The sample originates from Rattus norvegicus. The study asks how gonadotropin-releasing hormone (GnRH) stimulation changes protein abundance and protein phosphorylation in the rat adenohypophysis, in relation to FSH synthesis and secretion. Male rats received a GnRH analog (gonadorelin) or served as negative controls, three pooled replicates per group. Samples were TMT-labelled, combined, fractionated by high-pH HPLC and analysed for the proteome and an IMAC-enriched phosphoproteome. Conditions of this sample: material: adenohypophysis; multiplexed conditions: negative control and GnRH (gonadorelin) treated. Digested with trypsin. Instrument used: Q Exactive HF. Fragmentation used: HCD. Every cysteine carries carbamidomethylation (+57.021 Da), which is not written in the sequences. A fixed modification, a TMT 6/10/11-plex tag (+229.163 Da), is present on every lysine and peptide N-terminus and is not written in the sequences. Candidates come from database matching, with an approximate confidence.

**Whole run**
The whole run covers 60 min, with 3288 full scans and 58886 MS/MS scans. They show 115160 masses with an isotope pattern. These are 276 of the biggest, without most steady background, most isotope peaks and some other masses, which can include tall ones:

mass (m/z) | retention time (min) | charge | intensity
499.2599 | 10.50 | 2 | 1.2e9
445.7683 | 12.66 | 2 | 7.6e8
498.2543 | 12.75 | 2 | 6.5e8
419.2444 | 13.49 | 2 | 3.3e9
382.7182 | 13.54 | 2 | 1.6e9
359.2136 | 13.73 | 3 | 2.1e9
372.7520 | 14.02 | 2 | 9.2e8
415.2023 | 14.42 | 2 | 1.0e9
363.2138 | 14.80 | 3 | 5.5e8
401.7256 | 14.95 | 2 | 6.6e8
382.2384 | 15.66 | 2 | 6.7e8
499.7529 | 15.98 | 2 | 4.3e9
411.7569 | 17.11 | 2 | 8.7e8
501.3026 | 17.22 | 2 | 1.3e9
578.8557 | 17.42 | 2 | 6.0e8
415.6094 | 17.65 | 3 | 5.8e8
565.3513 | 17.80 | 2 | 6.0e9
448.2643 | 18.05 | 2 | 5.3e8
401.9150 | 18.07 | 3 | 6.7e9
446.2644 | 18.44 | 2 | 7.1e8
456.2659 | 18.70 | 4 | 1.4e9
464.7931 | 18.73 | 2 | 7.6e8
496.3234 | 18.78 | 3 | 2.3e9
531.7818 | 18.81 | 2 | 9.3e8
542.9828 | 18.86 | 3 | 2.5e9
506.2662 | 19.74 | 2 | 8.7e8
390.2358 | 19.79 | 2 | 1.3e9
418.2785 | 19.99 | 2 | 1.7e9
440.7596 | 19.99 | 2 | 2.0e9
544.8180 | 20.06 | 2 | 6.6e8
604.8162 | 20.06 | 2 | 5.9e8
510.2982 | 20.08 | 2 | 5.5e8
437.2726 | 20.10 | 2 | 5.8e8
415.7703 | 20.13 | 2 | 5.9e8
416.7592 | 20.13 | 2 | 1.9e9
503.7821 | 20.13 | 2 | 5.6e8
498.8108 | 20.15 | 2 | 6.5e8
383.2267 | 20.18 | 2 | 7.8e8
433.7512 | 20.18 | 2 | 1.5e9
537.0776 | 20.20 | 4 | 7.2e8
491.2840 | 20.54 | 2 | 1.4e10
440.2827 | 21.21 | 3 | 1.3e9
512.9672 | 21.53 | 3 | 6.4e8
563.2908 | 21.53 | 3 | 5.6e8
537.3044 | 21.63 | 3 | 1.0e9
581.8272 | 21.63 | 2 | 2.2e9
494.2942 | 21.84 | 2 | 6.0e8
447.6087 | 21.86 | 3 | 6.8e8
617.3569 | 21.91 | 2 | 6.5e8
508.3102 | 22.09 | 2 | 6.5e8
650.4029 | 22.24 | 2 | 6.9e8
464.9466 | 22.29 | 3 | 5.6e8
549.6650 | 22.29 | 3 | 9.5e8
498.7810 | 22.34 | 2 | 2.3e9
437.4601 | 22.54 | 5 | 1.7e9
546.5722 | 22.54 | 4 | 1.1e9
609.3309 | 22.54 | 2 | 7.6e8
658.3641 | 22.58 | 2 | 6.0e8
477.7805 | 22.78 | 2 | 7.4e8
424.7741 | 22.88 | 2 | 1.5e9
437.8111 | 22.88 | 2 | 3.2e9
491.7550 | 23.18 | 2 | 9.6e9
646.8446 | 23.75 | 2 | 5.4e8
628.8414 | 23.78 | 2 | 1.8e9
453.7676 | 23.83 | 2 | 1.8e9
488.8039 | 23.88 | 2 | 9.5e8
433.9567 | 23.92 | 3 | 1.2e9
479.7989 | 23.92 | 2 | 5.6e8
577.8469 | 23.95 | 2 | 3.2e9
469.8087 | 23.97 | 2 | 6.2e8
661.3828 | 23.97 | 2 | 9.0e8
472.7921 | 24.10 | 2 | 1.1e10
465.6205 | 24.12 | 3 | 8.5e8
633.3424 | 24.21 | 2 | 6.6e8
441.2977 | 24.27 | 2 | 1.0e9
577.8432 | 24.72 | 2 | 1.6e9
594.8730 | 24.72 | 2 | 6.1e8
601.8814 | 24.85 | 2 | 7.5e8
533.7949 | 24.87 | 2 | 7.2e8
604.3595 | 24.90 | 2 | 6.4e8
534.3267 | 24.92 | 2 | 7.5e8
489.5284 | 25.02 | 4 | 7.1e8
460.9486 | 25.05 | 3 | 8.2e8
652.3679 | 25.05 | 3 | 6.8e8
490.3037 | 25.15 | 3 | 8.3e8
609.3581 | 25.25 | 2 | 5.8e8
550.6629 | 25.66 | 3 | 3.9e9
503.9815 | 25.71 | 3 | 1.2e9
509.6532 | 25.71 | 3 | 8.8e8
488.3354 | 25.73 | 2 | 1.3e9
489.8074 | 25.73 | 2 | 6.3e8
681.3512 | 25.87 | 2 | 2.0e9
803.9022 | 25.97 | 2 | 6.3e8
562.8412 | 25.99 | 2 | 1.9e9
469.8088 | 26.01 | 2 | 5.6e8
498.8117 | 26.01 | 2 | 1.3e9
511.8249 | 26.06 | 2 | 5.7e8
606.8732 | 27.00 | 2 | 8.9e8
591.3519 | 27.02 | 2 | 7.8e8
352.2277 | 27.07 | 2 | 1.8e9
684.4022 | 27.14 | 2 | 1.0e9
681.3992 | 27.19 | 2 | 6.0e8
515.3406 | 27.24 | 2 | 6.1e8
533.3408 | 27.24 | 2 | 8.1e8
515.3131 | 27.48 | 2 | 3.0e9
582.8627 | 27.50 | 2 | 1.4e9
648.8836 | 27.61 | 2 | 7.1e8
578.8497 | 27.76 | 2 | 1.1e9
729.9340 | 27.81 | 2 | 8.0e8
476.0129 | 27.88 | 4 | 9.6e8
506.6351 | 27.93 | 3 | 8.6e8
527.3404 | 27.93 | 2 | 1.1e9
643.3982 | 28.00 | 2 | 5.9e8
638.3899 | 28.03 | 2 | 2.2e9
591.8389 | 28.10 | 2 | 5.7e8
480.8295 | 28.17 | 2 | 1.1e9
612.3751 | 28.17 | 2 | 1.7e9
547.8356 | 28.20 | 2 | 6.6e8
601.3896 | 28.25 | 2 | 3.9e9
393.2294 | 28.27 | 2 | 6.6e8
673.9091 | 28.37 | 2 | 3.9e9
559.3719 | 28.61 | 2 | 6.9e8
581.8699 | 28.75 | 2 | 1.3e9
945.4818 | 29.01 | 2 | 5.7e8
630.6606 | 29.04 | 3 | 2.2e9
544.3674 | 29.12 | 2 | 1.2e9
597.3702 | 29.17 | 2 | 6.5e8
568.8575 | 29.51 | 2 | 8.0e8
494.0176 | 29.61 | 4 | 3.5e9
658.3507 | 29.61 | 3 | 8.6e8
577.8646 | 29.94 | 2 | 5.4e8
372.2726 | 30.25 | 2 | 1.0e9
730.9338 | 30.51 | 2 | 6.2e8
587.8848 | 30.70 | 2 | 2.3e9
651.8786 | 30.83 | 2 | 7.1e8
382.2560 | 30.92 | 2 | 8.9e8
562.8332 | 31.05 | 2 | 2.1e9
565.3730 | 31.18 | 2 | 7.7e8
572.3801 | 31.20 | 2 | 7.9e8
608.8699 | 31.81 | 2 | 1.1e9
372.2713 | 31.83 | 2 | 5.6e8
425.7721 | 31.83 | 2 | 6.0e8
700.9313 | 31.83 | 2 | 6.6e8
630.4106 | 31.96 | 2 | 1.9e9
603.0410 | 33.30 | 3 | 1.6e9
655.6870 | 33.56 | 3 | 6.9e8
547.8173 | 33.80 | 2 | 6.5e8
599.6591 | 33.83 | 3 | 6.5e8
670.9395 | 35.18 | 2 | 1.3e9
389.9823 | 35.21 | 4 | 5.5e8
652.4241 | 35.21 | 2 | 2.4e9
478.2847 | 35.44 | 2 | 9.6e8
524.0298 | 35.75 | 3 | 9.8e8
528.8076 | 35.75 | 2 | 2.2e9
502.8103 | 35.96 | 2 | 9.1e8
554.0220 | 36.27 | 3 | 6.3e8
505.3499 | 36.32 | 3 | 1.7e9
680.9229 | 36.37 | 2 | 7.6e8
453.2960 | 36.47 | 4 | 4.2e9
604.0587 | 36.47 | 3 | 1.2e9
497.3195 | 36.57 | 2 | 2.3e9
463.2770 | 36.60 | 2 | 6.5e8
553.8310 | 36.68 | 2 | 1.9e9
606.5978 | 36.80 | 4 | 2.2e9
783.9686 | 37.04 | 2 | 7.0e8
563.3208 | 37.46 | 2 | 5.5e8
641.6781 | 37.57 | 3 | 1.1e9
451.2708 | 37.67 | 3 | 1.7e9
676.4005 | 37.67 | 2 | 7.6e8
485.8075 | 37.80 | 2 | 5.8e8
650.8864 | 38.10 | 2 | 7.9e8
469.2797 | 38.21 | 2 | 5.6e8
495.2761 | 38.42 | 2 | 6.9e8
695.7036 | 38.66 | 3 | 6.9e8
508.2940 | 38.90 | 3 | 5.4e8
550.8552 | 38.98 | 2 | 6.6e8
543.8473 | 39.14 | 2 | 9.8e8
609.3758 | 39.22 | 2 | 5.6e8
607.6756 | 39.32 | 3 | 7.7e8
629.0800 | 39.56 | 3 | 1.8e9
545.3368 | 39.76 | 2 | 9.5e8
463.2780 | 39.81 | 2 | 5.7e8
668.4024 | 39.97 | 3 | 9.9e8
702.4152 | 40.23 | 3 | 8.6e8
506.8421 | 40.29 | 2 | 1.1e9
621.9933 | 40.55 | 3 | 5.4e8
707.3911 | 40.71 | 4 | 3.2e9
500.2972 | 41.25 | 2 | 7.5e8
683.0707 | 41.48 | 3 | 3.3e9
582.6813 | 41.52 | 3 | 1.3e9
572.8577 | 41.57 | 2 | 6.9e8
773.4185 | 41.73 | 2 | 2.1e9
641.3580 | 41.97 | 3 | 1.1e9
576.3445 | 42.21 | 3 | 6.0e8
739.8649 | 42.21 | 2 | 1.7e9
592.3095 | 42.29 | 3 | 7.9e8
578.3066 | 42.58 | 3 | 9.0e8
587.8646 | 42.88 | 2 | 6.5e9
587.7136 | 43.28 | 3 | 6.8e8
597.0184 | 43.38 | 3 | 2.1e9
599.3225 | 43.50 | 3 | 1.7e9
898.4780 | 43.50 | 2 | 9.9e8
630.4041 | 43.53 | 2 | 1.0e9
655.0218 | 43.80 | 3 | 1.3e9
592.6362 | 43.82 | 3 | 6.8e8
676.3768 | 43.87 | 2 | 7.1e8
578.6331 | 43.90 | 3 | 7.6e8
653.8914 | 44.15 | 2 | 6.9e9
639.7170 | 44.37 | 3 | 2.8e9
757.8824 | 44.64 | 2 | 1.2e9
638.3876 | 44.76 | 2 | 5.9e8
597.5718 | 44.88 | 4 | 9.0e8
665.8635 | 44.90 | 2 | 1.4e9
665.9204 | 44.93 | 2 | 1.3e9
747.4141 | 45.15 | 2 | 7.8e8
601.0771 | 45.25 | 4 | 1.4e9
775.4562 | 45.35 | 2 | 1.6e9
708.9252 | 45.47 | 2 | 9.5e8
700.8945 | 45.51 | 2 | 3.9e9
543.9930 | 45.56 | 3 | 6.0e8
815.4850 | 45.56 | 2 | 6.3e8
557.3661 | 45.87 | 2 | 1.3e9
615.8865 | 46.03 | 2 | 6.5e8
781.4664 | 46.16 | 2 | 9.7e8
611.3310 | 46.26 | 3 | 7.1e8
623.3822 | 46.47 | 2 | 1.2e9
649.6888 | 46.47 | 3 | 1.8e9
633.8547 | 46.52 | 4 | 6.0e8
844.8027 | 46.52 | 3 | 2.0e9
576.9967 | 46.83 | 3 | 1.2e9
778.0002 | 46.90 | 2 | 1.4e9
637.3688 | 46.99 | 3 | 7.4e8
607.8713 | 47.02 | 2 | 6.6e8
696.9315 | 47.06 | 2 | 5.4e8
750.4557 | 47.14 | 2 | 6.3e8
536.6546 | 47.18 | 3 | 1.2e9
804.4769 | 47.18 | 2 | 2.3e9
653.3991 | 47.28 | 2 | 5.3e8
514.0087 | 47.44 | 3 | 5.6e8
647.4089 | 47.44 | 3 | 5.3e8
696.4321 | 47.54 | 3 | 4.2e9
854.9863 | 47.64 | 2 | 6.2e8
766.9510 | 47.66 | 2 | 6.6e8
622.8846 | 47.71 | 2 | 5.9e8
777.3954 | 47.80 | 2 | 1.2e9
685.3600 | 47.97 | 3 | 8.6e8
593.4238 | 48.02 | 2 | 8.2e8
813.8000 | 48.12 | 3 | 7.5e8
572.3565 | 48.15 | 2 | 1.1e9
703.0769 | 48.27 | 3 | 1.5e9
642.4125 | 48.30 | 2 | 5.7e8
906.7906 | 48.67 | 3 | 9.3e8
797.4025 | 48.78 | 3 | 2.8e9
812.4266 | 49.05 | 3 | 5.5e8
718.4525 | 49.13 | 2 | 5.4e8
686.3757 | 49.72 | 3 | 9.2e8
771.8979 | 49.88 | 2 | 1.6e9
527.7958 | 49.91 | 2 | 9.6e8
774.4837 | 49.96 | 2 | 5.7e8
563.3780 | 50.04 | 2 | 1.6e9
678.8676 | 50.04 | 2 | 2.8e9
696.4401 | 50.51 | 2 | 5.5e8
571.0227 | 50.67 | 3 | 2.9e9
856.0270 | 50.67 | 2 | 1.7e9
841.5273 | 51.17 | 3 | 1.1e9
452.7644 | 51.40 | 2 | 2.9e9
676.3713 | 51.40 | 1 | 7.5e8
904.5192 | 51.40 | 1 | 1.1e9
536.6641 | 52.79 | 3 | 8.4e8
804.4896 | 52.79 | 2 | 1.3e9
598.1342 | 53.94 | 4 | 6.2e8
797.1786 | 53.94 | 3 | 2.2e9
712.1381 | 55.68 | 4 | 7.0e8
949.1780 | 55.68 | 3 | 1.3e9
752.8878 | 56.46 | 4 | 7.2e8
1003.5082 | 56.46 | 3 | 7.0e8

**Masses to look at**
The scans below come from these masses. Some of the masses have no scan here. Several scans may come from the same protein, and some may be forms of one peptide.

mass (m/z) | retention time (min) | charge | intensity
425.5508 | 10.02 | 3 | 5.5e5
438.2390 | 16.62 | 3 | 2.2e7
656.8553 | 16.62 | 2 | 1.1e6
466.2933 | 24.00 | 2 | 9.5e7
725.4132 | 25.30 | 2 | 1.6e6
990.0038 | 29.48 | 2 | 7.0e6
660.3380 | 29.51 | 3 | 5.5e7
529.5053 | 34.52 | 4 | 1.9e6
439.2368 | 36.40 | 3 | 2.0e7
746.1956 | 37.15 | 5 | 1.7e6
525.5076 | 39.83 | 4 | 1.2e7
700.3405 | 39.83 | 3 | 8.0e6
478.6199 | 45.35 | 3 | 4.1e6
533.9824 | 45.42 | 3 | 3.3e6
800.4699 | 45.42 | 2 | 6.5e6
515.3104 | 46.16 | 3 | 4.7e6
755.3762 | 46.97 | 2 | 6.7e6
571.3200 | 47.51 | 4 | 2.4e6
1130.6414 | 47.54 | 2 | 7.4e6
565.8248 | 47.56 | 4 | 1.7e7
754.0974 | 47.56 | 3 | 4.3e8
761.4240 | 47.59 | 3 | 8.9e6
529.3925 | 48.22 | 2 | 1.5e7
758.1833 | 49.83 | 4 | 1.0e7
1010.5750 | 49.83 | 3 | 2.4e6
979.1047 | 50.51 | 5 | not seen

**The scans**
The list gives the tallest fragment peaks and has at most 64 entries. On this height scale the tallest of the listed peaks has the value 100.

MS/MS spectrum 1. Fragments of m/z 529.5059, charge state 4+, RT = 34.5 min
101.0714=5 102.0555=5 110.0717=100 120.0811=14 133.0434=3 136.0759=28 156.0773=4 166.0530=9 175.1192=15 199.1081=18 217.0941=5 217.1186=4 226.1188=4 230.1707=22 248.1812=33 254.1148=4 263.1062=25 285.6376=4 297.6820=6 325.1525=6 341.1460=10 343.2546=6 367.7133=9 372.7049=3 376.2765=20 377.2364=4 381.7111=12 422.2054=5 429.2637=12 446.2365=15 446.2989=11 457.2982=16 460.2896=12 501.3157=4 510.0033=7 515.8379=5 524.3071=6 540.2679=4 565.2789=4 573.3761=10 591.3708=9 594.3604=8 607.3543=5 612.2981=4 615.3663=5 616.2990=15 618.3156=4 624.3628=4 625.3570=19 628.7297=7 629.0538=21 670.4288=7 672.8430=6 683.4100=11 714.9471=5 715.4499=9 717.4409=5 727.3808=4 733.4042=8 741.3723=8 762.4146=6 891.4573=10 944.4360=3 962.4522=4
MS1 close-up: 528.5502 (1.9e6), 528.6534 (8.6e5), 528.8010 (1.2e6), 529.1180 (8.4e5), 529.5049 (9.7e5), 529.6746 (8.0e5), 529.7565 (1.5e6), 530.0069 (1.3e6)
Matches:
1. FFTHEPQDIHHFSPM[+15.9949] (confident)
Assignments:
ion	m/z
imm(Q)	101.0714
imm(E)	102.0555
imm(H)	110.0717
imm(F)	120.0811
y1	166.0530
y2-CH4SO	199.1081
whole tag	230.1707
y2	263.1062
PQD internal	341.1460
b4-H2O++	372.7049
b1	377.2364
b4++	381.7111
b5++	446.2365
b2	524.3071
b11+++	540.2679
b8++	616.2990
b3	625.3570
b9++	672.8430
b10++	741.3723
b4	762.4146
b5	891.4573

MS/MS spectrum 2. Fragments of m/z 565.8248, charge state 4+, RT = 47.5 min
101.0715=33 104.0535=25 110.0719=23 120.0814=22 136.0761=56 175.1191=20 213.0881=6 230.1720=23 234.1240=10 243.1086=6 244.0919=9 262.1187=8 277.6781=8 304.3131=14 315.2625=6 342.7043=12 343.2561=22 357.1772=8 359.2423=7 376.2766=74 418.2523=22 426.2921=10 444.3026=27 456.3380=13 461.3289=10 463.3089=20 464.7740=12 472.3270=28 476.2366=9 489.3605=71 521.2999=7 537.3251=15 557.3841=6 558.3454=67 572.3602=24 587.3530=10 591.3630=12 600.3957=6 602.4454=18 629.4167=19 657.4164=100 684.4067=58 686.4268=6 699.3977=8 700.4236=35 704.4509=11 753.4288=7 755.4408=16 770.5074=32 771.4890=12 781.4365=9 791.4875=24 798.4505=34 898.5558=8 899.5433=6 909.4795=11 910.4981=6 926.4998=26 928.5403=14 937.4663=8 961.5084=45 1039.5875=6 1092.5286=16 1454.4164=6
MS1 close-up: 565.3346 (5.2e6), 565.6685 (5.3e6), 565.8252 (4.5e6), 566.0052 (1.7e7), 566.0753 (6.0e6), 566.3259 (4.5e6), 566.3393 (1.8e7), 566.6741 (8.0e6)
Matches:
1. LTQQYNELLHSLQSK (confident)
Assignments:
ion	m/z
imm(Q)	101.0715
imm(H)	110.0719
imm(Y)	136.0761
whole tag	230.1720
a1	315.2625
b1	343.2561
NEL internal	357.1772
y1	376.2766
b2-H2O	426.2921
b2	444.3026
y2	463.3089
y6++	464.7740
b3	572.3602
y3	591.3630
y10++	699.3977
b4	700.4236
y4	704.4509
y5	791.4875
y6	928.5403

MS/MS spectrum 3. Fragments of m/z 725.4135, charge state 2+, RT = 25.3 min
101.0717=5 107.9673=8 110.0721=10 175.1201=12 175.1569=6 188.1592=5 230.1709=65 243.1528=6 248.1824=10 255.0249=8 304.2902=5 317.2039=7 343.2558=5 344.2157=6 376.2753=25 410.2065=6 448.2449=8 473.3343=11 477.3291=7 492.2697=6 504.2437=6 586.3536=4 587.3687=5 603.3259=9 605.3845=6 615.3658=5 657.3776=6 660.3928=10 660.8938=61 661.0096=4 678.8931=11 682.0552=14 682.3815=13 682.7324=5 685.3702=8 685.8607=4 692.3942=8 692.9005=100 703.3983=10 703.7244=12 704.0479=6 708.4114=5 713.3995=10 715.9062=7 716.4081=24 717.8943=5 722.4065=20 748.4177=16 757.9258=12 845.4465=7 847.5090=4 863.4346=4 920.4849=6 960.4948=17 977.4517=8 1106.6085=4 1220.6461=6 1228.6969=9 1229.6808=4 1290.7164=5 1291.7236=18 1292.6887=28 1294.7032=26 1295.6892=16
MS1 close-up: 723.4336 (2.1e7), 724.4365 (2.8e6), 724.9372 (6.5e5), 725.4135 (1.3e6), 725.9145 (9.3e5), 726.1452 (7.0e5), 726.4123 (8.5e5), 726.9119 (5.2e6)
Matches:
1. NCVLEQTK (probable)
Assignments:
ion	m/z
imm(Q)	101.0717
whole tag	230.1709
b1	344.2157
y1	376.2753
y2	477.3291
b2	504.2437
y3-H2O	587.3687
y3	605.3845
b4	716.4081
b5	845.4465
y5	847.5090
y7	1106.6085

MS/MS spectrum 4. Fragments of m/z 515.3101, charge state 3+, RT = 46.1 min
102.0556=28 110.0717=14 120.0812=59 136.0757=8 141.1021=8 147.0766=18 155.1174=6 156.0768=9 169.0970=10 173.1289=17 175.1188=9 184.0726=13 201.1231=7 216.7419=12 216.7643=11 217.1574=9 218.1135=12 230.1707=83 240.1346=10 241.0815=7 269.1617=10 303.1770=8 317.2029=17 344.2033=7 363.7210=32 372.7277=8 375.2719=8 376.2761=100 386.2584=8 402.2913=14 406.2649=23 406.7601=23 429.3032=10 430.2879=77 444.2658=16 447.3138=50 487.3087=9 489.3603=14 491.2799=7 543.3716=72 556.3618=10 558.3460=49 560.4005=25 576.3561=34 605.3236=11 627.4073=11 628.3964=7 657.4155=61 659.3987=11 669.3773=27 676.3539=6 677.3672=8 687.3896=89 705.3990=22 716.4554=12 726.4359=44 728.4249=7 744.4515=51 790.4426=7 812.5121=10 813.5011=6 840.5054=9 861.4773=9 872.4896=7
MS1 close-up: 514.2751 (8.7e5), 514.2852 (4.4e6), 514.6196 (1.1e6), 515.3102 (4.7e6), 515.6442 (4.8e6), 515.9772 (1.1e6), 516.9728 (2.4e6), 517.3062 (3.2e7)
Matches: no reliable match

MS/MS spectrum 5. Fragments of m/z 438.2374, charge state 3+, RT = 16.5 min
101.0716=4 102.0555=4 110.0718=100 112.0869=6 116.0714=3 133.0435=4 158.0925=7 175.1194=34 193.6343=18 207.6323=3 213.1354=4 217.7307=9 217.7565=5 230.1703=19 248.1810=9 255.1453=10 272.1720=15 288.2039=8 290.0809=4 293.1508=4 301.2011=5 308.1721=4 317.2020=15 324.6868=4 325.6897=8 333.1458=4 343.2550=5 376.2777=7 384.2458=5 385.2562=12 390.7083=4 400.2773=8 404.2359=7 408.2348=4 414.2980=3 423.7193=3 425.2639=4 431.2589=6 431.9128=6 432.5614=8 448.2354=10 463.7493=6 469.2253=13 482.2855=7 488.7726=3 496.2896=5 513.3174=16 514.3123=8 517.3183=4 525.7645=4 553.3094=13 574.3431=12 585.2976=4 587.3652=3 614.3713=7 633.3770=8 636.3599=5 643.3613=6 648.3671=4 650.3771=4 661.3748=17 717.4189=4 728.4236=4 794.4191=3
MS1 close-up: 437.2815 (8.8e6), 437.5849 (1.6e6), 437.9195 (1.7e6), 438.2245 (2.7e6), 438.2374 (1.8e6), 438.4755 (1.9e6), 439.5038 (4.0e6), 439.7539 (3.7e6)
Matches:
1. LAAENHCLR (confident)
Assignments:
ion	m/z
imm(E)	102.0555
imm(H)	110.0718
imm(R-NH3)	112.0869
imm(C(cam))	133.0435
y1-NH3	158.0925
y1	175.1194
whole tag	230.1703
y2	288.2039
y4++	293.1508
b1	343.2550
parent-NH3+++	432.5614
y3	448.2354
y4	585.2976
b4	614.3713
Likely also present: SSLGSHQLPR, charge 3, m/z 437.59; its peaks: y2 272.1720, y3 385.2562, b2 404.2359, y4 513.3174, b3 517.3183, b4 574.3431, y5 650.3771, b5 661.3748

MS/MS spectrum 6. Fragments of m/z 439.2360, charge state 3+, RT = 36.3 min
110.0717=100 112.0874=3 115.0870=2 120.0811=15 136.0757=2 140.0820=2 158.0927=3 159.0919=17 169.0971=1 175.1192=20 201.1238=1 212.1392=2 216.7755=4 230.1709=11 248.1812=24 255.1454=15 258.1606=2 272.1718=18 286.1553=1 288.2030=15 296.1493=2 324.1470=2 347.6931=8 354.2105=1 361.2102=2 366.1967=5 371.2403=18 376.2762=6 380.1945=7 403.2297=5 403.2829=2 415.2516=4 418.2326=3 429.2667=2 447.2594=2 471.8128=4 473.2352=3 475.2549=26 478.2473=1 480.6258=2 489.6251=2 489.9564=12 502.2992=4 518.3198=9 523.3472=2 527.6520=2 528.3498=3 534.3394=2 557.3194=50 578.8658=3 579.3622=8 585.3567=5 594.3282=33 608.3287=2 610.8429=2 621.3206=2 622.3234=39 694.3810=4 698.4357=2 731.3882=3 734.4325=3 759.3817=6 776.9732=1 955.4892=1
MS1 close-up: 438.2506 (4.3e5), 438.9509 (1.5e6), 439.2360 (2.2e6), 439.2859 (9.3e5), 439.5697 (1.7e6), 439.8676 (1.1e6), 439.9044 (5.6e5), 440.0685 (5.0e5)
Matches:
1. MGGFHWVPR (confident)
Assignments:
ion	m/z
imm(H)	110.0717
imm(R-NH3)	112.0874
imm(F)	120.0811
y1-NH3	158.0927
imm(W)	159.0919
y1	175.1192
whole tag	230.1709
y2-NH3	255.1454
WV-CO internal	258.1606
y2	272.1718
WV internal	286.1553
HW-CO internal	296.1493
HW internal	324.1470
y5++	347.6931
y3-NH3	354.2105
b1	361.2102
y3	371.2403
b5++	380.1945
b2	418.2326
a3	447.2594
b6++	473.2352
b3	475.2549
y8++	478.2473
y4	557.3194
a4	594.3282
b4	622.3234
y5	694.3810
a5	731.3882
b5	759.3817
y8	955.4892

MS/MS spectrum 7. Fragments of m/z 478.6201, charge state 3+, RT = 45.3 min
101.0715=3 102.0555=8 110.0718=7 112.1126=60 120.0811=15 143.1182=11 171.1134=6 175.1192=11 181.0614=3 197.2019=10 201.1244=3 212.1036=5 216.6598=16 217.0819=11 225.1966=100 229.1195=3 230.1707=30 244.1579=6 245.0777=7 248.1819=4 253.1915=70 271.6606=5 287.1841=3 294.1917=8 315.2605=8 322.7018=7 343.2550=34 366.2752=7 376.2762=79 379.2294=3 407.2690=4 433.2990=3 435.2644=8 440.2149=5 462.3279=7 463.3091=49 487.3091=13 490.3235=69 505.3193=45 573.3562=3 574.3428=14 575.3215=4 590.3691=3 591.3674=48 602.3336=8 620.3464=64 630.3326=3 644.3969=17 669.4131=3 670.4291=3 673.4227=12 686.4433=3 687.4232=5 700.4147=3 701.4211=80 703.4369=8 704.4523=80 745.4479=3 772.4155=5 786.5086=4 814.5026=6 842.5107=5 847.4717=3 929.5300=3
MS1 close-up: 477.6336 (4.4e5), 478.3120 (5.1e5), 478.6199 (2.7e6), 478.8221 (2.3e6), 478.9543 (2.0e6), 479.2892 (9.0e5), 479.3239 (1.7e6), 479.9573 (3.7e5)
Matches:
1. M[+15.9949]RRTGPGGK (likely)
2. IFNIPDEK (unlikely)
Assignments, taking the likeliest candidate:
ion	m/z
GPG internal	212.1036
whole tag	230.1707
y4++	294.1917
y5++	322.7018
y1	376.2762
y2	433.2990
y3	490.3235
a2	505.3193
y5	644.3969
y6	745.4479
b5	847.4717

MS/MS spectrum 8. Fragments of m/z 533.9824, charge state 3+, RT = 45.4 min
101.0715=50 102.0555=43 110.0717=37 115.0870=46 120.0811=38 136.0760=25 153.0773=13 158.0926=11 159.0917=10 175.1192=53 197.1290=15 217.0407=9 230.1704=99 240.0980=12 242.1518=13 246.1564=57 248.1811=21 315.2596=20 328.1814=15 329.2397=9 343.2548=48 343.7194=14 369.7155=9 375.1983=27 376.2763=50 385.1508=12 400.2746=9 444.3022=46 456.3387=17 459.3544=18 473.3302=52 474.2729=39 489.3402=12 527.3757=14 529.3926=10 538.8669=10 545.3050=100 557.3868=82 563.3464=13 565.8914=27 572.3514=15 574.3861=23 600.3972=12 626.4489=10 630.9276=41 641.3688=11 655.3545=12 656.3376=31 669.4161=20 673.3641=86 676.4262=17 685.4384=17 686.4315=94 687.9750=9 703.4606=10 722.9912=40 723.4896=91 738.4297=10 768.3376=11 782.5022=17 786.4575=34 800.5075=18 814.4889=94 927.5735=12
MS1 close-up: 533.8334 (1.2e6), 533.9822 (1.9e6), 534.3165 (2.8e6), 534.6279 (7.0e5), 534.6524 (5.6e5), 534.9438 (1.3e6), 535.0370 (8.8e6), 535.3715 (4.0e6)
Matches:
1. LTLEQLQAVEAR (confident)
Assignments:
ion	m/z
imm(Q)	101.0715
imm(E)	102.0555
y1-NH3	158.0926
y1	175.1192
whole tag	230.1704
QL internal	242.1518
y2	246.1564
a1	315.2596
y6-H2O++	328.1814
b1	343.2548
y3	375.1983
b2	444.3022
y4	474.2729
a3	529.3926
y5	545.3050
b3	557.3868
y6-H2O	655.3545
y6-NH3	656.3376
y6	673.3641
b4	686.4315
b5	814.4889
b6	927.5735

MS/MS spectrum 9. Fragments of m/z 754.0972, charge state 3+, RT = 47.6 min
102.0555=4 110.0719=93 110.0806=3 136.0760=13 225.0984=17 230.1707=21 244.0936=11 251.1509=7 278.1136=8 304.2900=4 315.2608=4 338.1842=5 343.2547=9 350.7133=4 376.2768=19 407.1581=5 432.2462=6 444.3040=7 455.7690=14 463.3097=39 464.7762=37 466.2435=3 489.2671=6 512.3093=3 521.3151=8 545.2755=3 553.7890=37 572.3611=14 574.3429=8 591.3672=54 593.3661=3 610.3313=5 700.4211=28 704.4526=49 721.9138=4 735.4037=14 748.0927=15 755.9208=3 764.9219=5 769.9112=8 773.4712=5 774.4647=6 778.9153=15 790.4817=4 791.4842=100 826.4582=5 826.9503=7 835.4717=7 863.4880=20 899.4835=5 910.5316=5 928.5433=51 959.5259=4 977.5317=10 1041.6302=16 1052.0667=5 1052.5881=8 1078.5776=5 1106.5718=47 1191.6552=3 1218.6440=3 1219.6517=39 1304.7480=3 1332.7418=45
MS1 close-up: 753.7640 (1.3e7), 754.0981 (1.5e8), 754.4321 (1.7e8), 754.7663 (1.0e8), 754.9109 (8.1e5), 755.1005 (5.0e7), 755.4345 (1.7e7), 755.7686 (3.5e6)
The same neutral mass as scan 2, in a different charge state and at about the same time. Shared peaks include scan 2's b4, y1, y2, y3, y4, y5, y6 and y6++.
Matches:
1. LTQQYNELLHSLQSK (confident)
Assignments:
ion	m/z
imm(E)	102.0555
imm(H)	110.0719
imm(Y)	136.0760
HS internal	225.0984
whole tag	230.1707
NE internal	244.0936
LH internal	251.1509
YN internal	278.1136
a1	315.2608
LHS internal	338.1842
b1	343.2547
y1	376.2768
YNE internal	407.1581
b2	444.3040
y6-H2O++	455.7690
y2	463.3097
y6++	464.7762
HSLQ internal	466.2435
y7-H2O++	512.3093
y7++	521.3151
b3	572.3611
y3-NH3	574.3429
y3	591.3672
b4	700.4211
y4	704.4526
b10++	735.4037
parent-H2O+++	748.0927
b11-H2O++	769.9112
y5-H2O	773.4712
y5-NH3	774.4647
b11++	778.9153
y5	791.4842
b12-H2O++	826.4582
b12-NH3++	826.9503
b5	863.4880
b13++	899.4835
y6-H2O	910.5316
y6	928.5433
y14++	959.5259
b6	977.5317
y7	1041.6302
a7	1078.5776
b7	1106.5718
a8	1191.6552
b8	1219.6517
a9	1304.7480
b9	1332.7418

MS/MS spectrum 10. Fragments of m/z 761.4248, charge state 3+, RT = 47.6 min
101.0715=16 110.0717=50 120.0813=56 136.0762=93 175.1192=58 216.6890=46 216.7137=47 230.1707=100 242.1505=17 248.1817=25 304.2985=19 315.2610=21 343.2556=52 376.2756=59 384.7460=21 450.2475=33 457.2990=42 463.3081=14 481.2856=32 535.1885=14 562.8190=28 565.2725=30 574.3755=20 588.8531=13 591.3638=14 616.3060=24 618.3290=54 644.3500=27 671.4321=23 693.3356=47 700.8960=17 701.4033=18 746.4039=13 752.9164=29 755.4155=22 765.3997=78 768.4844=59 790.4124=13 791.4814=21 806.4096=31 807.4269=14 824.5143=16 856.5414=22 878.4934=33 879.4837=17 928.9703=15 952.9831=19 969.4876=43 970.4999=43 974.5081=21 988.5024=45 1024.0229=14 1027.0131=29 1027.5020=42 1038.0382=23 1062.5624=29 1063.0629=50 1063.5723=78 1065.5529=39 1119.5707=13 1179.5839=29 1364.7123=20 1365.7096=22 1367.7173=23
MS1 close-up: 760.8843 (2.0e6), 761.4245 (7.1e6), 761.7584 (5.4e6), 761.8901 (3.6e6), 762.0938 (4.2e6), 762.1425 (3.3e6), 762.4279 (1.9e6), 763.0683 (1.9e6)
Matches: no confident match

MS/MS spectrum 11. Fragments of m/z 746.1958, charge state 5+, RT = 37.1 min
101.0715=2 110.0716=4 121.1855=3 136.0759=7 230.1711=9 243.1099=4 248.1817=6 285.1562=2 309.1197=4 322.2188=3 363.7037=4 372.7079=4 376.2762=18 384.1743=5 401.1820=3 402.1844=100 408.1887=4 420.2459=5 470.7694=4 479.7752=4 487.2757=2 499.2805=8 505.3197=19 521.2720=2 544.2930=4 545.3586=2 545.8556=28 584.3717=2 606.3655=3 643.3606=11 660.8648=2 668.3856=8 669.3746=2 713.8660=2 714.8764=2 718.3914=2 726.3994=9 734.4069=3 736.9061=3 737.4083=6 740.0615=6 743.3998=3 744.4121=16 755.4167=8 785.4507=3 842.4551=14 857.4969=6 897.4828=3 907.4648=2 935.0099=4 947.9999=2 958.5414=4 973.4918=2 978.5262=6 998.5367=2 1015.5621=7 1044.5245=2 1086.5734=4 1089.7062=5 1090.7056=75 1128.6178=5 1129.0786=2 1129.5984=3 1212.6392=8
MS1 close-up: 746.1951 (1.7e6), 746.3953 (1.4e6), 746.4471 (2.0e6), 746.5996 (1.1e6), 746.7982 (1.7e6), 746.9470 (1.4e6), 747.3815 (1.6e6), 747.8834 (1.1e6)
Matches:
1. AADGVTLTGINQTGDQSGQNKPSSVSSYEK (confident)
Assignments:
ion	m/z
imm(Q)	101.0715
imm(Y)	136.0759
whole tag	230.1711
GIN internal	285.1562
y1	376.2762
NQTG internal	401.1820
b3	487.2757
y2	505.3197
b4	544.2930
b5	643.3606
y3	668.3856
b6-H2O	726.3994
y4-H2O	737.4083
b6	744.4121
y4	755.4167
y10++	785.4507
y5	842.4551
b7	857.4969
y12-H2O++	897.4828
y13++	935.0099
b8	958.5414
y14++	978.5262
b9	1015.5621
y9	1212.6392

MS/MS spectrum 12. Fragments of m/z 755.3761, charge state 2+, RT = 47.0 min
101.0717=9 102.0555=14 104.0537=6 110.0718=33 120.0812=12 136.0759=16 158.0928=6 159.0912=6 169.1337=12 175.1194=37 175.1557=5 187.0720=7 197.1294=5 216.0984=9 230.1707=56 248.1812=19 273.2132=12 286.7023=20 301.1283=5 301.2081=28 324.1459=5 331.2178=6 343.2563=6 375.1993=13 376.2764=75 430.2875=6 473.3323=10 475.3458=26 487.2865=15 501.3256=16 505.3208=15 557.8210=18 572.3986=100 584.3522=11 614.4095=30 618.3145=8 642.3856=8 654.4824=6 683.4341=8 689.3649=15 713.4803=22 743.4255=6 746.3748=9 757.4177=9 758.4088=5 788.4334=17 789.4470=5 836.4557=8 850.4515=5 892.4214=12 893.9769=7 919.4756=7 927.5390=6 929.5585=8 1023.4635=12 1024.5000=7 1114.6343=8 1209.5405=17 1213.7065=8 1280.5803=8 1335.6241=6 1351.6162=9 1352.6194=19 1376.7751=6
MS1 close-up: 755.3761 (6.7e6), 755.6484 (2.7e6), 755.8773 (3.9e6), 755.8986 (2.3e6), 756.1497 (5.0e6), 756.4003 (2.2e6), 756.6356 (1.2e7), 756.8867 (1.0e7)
Matches:
1. AWMAVMSEAER (confident)
Assignments:
ion	m/z
imm(E)	102.0555
imm(M)	104.0537
y1-NH3	158.0928
imm(W)	159.0912
y1	175.1194
whole tag	230.1707
a1	273.2132
b1	301.2081
y3	375.1993
b2	487.2865
b4	689.3649
parent-H2O++	746.3748
b5	788.4334
y8	892.4214
b6	919.4756
y9	1023.4635
y10	1209.5405
b10	1335.6241

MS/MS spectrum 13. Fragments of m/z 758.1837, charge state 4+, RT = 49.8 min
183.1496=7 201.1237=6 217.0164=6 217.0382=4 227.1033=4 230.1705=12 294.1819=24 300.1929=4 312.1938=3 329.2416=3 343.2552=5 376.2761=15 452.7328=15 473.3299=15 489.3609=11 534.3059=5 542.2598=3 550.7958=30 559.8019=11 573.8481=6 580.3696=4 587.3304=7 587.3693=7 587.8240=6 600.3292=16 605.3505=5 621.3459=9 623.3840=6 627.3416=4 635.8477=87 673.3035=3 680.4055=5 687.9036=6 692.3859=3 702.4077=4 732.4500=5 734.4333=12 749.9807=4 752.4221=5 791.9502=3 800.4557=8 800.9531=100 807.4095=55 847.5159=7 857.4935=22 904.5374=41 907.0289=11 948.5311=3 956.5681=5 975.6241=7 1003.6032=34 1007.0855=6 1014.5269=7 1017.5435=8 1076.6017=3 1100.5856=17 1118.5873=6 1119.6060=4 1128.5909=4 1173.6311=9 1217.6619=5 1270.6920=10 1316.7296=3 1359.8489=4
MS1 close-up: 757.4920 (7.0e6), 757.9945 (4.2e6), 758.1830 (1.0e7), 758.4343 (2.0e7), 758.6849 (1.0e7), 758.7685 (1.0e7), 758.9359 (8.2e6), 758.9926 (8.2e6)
Matches:
1. LFDSDPITVVLPEEVSKDNPK (confident)
Assignments:
ion	m/z
TV internal	201.1237
PE internal	227.1033
whole tag	230.1705
PIT-H2O internal	294.1819
TVV internal	300.1929
PIT internal	312.1938
b1	343.2552
y1	376.2761
y2	473.3299
y10+++	534.3059
y6++	573.8481
y3	587.3693
b3	605.3505
y7++	623.3840
y8++	687.9036
b4	692.3859
y4	702.4077
y9++	752.4221
y10-H2O++	791.9502
y10++	800.9531
b5	807.4095
y11++	857.4935
y12++	907.0289
y13++	956.5681
y14++	1007.0855
b7	1017.5435
b8-H2O	1100.5856
b8	1118.5873
b9	1217.6619
y19++	1270.6920
b10	1316.7296

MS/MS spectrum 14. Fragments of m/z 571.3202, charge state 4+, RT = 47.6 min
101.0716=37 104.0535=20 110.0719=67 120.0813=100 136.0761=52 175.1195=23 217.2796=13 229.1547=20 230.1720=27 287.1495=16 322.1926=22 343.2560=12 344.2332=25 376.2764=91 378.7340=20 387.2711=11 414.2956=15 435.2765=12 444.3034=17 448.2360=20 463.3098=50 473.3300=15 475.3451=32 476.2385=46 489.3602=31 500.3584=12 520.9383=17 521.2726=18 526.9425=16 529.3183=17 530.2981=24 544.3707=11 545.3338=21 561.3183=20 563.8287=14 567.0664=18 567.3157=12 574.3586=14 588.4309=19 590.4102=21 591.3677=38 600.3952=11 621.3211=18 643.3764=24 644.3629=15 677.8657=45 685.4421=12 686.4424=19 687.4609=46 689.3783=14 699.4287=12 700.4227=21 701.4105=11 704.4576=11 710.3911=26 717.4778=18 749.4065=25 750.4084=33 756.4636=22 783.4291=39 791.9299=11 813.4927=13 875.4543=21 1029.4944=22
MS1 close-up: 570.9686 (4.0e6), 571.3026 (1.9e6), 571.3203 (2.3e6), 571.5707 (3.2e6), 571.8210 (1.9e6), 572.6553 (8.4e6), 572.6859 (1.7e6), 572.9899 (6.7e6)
Against scan 2, this peptide measures about 21.98 Da heavier. The peaks in common include that scan's b1, b2, b4, y1, y2, y3 and y4. Moved by the same mass, divided by the ion's charge: that scan's y10++ to 710.3911.
Matches:
1. LTQQYNELLHSLQSK plus a sodium ion in place of a proton (+21.982 Da), site not determined (probable)
Assignments:
ion	m/z
imm(Q)	101.0716
imm(H)	110.0719
imm(Y)	136.0761
whole tag	230.1720
b1	343.2560
y1	376.2764
b2	444.3034
y2	463.3098
a3	544.3707
parent-NH3++++	567.0664
parent-NH3++++ M+1	567.3157
y3	591.3677
y9-H2O++	644.3629
y4-H2O	686.4424
b4	700.4227
y4	704.4576
y10++	710.3911
y11++	791.9299

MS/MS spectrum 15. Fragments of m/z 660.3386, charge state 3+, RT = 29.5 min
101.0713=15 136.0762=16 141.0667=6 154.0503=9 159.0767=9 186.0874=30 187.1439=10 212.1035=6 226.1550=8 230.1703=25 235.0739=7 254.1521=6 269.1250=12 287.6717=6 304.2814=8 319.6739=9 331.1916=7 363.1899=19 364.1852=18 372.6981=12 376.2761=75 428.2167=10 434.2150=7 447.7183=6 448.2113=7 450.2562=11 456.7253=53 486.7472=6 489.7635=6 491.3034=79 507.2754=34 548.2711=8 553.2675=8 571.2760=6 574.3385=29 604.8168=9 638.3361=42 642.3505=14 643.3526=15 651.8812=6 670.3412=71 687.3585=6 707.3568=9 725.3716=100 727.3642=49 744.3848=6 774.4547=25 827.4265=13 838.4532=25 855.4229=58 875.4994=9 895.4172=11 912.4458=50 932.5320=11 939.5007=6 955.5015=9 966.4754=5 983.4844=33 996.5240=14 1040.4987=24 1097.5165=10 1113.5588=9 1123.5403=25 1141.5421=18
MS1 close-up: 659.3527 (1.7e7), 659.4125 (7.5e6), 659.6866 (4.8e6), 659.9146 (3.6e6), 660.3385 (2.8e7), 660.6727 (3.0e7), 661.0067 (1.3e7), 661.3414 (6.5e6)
Matches:
1. GYGYGQGAGTLSM[+15.9949]DK (confident)
Assignments:
ion	m/z
imm(Q)	101.0713
imm(Y)	136.0762
GT-H2O internal	141.0667
GT internal	159.0767
GQ internal	186.0874
whole tag	230.1703
SM[+15.9949] internal	235.0739
y3-CH4SO++	287.6717
y3++	319.6739
y4-CH4SO++	331.1916
y4++	363.1899
y1	376.2761
b2	450.2562
y7-H2O++	489.7635
y2	491.3034
b3	507.2754
y3-CH4SO	574.3385
y3	638.3361
a4	642.3505
b4	670.3412
y4-H2O	707.3568
y4	725.3716
b5	727.3642
y5-CH4SO	774.4547
a6	827.4265
y5	838.4532
b6	855.4229
y6-CH4SO	875.4994
b7-NH3	895.4172
b7	912.4458
y7-CH4SO	932.5320
y6	939.5007
b8	983.4844
y7	996.5240
b9	1040.4987
a10	1113.5588
b10-H2O	1123.5403
b10	1141.5421

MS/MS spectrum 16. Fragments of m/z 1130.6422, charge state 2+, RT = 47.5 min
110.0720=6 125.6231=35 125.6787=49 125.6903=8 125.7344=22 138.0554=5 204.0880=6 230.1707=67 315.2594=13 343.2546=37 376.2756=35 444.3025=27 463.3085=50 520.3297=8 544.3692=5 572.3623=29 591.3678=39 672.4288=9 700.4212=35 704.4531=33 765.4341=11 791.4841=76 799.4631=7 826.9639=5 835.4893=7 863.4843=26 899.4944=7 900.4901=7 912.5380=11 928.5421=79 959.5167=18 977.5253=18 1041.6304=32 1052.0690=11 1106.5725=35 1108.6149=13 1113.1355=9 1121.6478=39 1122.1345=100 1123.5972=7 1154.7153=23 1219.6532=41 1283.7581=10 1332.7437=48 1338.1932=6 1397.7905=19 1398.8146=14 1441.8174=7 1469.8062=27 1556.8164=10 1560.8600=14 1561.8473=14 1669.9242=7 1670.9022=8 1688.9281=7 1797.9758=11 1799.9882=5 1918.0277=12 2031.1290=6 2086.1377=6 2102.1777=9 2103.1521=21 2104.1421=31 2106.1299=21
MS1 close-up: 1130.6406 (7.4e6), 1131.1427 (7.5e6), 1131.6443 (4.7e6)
The same neutral mass as scan 9, in a different charge state and at about the same time. The peaks in common include that scan's y1, y2, y3, y4, y5, y6, y7 and y14++.
Matches:
1. LTQQYNELLHSLQSK (confident)
Assignments:
ion	m/z
imm(H)	110.0720
whole tag	230.1707
a1	315.2594
b1	343.2546
y1	376.2756
b2	444.3025
y2	463.3085
a3	544.3692
b3	572.3623
y3	591.3678
a4	672.4288
b4	700.4212
y4	704.4531
y5	791.4841
a5	835.4893
b5	863.4843
b13++	899.4944
y13-NH3++	900.4901
y6	928.5421
y14++	959.5167
b6	977.5253
y7	1041.6304
b7	1106.5725
parent-H2O++	1121.6478
parent-NH3++	1122.1345
y8	1154.7153
b8	1219.6532
y9	1283.7581
b9	1332.7437
y10	1397.7905
b10	1469.8062
b11	1556.8164
y11	1560.8600
b12	1669.9242
y12-H2O	1670.9022
y12	1688.9281
b13	1797.9758
y14	1918.0277

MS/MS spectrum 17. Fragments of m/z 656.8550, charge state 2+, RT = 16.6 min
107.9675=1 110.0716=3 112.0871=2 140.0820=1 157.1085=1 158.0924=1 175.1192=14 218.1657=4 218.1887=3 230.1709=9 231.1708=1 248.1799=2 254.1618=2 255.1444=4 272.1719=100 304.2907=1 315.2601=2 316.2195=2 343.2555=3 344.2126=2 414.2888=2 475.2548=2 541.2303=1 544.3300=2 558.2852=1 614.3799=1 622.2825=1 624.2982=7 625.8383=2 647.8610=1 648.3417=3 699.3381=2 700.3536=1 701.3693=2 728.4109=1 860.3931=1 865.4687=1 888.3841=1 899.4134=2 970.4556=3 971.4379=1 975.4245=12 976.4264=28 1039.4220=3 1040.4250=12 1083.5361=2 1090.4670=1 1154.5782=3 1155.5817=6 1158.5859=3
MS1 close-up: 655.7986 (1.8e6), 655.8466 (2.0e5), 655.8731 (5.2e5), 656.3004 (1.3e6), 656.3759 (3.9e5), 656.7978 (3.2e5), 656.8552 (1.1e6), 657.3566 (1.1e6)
The same neutral mass as scan 5, in a different charge state and at about the same time. Recurring here: scan 5's b1, b4 and y1.
Matches:
1. LAAENHCLR (probable)
Assignments:
ion	m/z
imm(H)	110.0716
imm(R-NH3)	112.0871
y1-H2O	157.1085
y1-NH3	158.0924
y1	175.1192
whole tag	230.1709
a1	315.2601
b1	343.2555
b2	414.2888
b4	614.3799
parent-H2O++	647.8610
parent-NH3++	648.3417
y5	699.3381
b5	728.4109
b6	865.4687
y7	899.4134
y8	970.4556

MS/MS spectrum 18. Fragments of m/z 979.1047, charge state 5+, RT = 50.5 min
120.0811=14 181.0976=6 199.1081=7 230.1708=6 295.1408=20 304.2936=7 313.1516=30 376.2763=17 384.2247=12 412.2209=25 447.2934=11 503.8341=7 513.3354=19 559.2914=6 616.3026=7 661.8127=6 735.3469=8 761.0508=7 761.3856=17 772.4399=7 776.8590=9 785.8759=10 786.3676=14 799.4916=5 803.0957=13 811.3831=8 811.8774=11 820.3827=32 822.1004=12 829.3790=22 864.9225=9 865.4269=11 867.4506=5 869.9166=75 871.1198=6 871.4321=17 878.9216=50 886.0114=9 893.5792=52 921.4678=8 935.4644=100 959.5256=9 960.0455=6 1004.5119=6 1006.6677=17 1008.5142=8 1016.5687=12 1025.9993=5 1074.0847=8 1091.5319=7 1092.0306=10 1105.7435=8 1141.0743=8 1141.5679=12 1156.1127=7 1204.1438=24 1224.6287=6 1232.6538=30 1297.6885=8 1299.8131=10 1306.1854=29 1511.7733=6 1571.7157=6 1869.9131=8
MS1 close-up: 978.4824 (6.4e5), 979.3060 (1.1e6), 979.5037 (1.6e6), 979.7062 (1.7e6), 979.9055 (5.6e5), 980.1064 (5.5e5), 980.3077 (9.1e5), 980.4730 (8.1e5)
Matches:
1. AYFQQHGCTFTSVIPTNVFGPYDNFNIEDGHVLPGLIHK (confident)
Assignments:
ion	m/z
imm(F)	120.0811
PT-H2O internal	181.0976
PT internal	199.1081
whole tag	230.1708
PTN-H2O internal	295.1408
PTN internal	313.1516
y1	376.2763
PTNV internal	412.2209
y6++	447.2934
y7++	503.8341
y2	513.3354
PTNVF internal	559.2914
b9++	661.8127
b10++	735.3469
y12++	772.4399
b11-H2O++	776.8590
b11++	785.8759
y19+++	803.0957
b12-H2O++	820.3827
y20+++	822.1004
b12++	829.3790
b5	867.4506
b13-H2O++	869.9166
y21+++	871.1198
b13++	878.9216
y14++	886.0114
y6	893.5792
b14++	935.4644
y15++	959.5256
b6	1004.5119
y7	1006.6677
y16++	1016.5687
b16-NH3++	1025.9993
y17++	1074.0847
b17++	1091.5319
b17++ M+1	1092.0306
y8	1105.7435
b18++	1141.0743
b18++ M+1	1141.5679
y19++	1204.1438
y20++	1232.6538
y21-NH3++	1297.6885
y10	1299.8131
y21++	1306.1854
y25++	1511.7733
b14	1869.9131

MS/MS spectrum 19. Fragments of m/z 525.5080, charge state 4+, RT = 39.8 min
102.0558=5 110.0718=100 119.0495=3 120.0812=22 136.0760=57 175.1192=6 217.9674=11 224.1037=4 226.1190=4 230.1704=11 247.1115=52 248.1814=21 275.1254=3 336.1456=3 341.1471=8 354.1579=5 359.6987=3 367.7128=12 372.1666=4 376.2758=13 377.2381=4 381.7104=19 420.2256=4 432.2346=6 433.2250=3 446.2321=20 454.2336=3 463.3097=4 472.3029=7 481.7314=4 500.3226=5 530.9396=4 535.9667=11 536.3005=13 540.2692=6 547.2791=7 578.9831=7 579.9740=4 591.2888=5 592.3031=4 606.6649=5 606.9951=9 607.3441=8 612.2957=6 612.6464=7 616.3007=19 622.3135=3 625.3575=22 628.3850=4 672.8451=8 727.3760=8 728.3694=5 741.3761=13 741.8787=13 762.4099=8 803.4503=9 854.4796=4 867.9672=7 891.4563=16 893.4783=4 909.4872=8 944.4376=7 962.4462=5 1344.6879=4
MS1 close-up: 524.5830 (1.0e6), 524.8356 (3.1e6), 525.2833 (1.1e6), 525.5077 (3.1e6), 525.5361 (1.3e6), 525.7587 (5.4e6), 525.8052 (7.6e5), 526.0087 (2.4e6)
Against scan 1, this peptide measures about 15.99 Da lighter. Shared peaks include that scan's b4, b4++, b5, b5++, b8++, b9++, b10++ and b11+++. Shifted by that mass: that scan's y2 to 247.1115.
Matches:
1. FFTHEPQDIHHFSPM (confident)
Assignments:
ion	m/z
imm(E)	102.0558
imm(H)	110.0718
imm(F)	120.0812
PQ internal	226.1190
whole tag	230.1704
y2	247.1115
HH internal	275.1254
PQD internal	341.1471
HFS-H2O internal	354.1579
HFS internal	372.1666
b1	377.2381
b4++	381.7104
b5++	446.2321
b11+++	540.2692
PQDIH internal	591.2888
b3-H2O	607.3441
b8++	616.3007
b3	625.3575
b9++	672.8451
b10++	741.3761
b10++ M+1	741.8787
b4	762.4099
b5	891.4563
b9	1344.6879

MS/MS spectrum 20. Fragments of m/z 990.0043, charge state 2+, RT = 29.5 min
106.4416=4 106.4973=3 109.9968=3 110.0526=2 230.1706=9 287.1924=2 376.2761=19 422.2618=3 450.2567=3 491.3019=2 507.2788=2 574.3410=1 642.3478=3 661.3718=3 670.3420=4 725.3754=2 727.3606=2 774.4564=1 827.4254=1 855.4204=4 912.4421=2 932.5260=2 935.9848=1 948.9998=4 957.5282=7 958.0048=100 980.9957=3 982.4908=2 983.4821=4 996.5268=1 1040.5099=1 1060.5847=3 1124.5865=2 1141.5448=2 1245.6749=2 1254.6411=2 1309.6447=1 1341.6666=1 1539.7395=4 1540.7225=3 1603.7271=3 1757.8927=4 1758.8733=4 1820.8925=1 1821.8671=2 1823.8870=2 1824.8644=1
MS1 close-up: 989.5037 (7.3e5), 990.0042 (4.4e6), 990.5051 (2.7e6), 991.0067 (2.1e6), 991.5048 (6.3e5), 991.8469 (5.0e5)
Same neutral mass as scan 15, at another charge and at about the same time. The peaks in common include that scan's b7, b8, b9, b10, y1, y2, y4 and y7.
Matches:
1. GYGYGQGAGTLSM[+15.9949]DK (confident)
Assignments:
ion	m/z
whole tag	230.1706
b1	287.1924
y1	376.2761
a2	422.2618
b2	450.2567
y2	491.3019
b3	507.2788
y3-CH4SO	574.3410
a4	642.3478
y4-CH4SO	661.3718
b4	670.3420
y4	725.3754
b5	727.3606
y5-CH4SO	774.4564
a6	827.4254
b6	855.4204
b7	912.4421
y7-CH4SO	932.5260
parent-CH4SO++	958.0048
parent-H2O++	980.9957
b8	983.4821
y7	996.5268
b9	1040.5099
y9-CH4SO	1060.5847
y9	1124.5865
b10	1141.5448
y11-CH4SO	1245.6749
b11	1254.6411
b12	1341.6666
b14-CH4SO	1539.7395
b14	1603.7271

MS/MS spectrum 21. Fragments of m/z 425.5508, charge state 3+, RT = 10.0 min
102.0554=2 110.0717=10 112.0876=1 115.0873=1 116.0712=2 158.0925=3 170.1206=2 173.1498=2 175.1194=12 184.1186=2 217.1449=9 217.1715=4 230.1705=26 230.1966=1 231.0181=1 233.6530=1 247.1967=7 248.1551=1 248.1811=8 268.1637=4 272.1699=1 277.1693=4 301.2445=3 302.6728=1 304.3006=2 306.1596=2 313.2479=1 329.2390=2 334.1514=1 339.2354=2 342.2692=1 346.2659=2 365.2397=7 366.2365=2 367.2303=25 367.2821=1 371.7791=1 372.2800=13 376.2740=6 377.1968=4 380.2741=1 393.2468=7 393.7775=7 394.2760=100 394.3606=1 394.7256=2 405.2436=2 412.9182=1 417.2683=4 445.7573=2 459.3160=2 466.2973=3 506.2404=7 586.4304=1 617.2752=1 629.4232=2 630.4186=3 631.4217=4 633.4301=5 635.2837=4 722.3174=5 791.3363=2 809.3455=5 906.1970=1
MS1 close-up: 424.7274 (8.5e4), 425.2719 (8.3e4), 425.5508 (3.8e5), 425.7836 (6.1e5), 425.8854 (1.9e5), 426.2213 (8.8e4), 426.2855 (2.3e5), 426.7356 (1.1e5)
Matches:
1. HVSSEEAMR (confident)
Assignments:
ion	m/z
imm(E)	102.0554
imm(H)	110.0717
imm(R-NH3)	112.0876
y1-NH3	158.0925
y1	175.1194
b1++	184.1186
whole tag	230.1705
b2++	233.6530
b3-H2O++	268.1637
b3++	277.1693
y2	306.1596
a1	339.2354
b1	367.2303
y3	377.1968
b2	466.2973
y4	506.2404
y5-H2O	617.2752
y5	635.2837
y6	722.3174
y7-H2O	791.3363
y7	809.3455

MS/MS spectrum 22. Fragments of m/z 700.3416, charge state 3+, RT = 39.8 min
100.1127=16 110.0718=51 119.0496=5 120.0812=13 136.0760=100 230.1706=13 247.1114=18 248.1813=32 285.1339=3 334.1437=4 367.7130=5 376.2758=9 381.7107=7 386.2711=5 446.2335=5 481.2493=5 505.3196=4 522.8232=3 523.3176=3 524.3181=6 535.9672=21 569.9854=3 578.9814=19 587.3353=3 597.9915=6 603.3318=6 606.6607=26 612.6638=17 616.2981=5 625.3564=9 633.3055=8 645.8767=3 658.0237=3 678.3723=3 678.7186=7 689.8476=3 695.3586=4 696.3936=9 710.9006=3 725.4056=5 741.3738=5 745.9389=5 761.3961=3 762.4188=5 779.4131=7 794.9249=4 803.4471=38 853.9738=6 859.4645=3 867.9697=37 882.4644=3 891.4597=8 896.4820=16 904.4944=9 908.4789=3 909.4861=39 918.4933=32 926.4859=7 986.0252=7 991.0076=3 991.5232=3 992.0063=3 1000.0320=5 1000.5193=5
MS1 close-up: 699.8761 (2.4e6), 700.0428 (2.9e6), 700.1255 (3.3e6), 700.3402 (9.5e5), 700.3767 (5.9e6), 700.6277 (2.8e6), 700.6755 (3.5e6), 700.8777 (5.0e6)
Same neutral mass as scan 19, at another charge and at about the same time. The peaks in common include that scan's b3, b4, b4++, b5, b5++, b8++, b10++ and y2.
Matches:
1. FFTHEPQDIHHFSPM (possible)
Assignments:
ion	m/z
imm(H)	110.0718
imm(F)	120.0812
whole tag	230.1706
y2	247.1114
y3	334.1437
b4++	381.7107
b5++	446.2335
b8++	616.2981
b3	625.3564
b10++	741.3738
b4	762.4188
b5	891.4597

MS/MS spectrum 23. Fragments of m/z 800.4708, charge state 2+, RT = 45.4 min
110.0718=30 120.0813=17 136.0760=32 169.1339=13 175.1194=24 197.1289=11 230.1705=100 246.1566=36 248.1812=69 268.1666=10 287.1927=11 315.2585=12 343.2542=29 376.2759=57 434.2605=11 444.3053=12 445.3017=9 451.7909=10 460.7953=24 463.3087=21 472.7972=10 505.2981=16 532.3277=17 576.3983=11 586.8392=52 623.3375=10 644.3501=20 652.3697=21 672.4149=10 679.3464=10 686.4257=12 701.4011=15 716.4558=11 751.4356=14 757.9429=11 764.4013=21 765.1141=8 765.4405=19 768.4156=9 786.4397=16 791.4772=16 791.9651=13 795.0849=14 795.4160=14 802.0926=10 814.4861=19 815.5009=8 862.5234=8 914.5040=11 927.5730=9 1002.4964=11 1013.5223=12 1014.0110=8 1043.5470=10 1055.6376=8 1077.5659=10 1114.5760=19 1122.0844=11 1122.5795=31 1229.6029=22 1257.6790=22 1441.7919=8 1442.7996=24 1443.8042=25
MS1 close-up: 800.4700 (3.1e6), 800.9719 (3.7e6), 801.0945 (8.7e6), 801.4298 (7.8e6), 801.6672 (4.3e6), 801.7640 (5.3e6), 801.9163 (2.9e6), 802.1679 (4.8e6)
Same neutral mass as scan 8, in a different charge state and at about the same time. Shared peaks include that scan's b1, b2, b4, b5, b6, y1 and y2.
Matches:
1. LTLEQLQAVEAR (confident)
Assignments:
ion	m/z
y1	175.1194
whole tag	230.1705
y2	246.1566
a1	315.2585
b1	343.2542
b2	444.3053
b4	686.4257
y7	786.4397
parent-NH3++	791.9651
b5	814.4861
y8	914.5040
b6	927.5730
y9	1043.5470
b7	1055.6376
y11	1257.6790

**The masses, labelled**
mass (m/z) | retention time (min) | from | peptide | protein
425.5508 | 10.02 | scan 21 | HVSSEEAMR | Tceal5
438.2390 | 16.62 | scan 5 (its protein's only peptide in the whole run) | LAAENHCLR | Adcy6 (or a close relative) (rests on one peptide)
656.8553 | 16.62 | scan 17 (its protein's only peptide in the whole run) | LAAENHCLR | Adcy6 (or a close relative) (rests on one peptide)
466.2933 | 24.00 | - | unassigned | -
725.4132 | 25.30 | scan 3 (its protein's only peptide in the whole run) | NCVLEQTK | Itga2b (rests on one peptide)
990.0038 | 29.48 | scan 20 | GYGYGQGAGTLSM[+15.9949]DK | Csrp1
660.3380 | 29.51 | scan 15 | GYGYGQGAGTLSM[+15.9949]DK | Csrp1
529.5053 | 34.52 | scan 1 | FFTHEPQDIHHFSPM[+15.9949] | Clu
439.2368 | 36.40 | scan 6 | MGGFHWVPR | Tceal5
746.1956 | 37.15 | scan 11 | AADGVTLTGINQTGDQSGQNKPSSVSSYEK | Pacsin2
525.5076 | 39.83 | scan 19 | FFTHEPQDIHHFSPM | Clu
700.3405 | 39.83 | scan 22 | FFTHEPQDIHHFSPM (uncertain) | Clu, if the peptide is right
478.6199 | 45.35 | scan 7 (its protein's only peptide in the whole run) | M[+15.9949]RRTGPGGK (uncertain) | RCG56486 (A6IAY4), if the peptide is right (rests on one peptide)
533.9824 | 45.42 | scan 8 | LTLEQLQAVEAR | Nudt16
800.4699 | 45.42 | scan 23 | LTLEQLQAVEAR | Nudt16
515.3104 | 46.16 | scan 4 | unassigned | -
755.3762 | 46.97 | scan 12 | AWMAVMSEAER | Pacsin2 (or a close relative)
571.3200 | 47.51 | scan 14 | LTQQYNELLHSLQSK, carrying a sodium ion in place of a proton (+21.982 Da) at an undetermined site | Clu
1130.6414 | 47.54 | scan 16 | LTQQYNELLHSLQSK | Clu
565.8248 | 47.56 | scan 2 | LTQQYNELLHSLQSK | Clu
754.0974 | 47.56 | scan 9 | LTQQYNELLHSLQSK | Clu
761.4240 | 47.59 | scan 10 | unassigned | -
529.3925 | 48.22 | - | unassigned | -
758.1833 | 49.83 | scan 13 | LFDSDPITVVLPEEVSKDNPK | Clu
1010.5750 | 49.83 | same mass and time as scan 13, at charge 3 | LFDSDPITVVLPEEVSKDNPK | Clu
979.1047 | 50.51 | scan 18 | AYFQQHGCTFTSVIPTNVFGPYDNFNIEDGHVLPGLIHK | Gfus

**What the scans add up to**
- Scans 1, 2, 9, 13, 14, 16 and 19: 3 peptides of Clusterin (Clu, P05371). These scans cover residues 194-208, 336-350 and 407-427 of its 447 residues. Scan 22 may belong here too.
- Scans 6 and 21: 2 peptides of Transcription elongation factor A like 5 (Tceal5, M0RDJ7). These scans cover residues 167-175 and 193-201 of its 235 residues.
- Scans 11 and 12: 2 peptides of Isoform 2 of Protein kinase C and casein kinase substrate in neurons 2 protein (Pacsin2, Q9QY17-2). These scans cover residues 82-92 and 322-351 of its 447 residues. 1 of the peptides could also come from a close relative.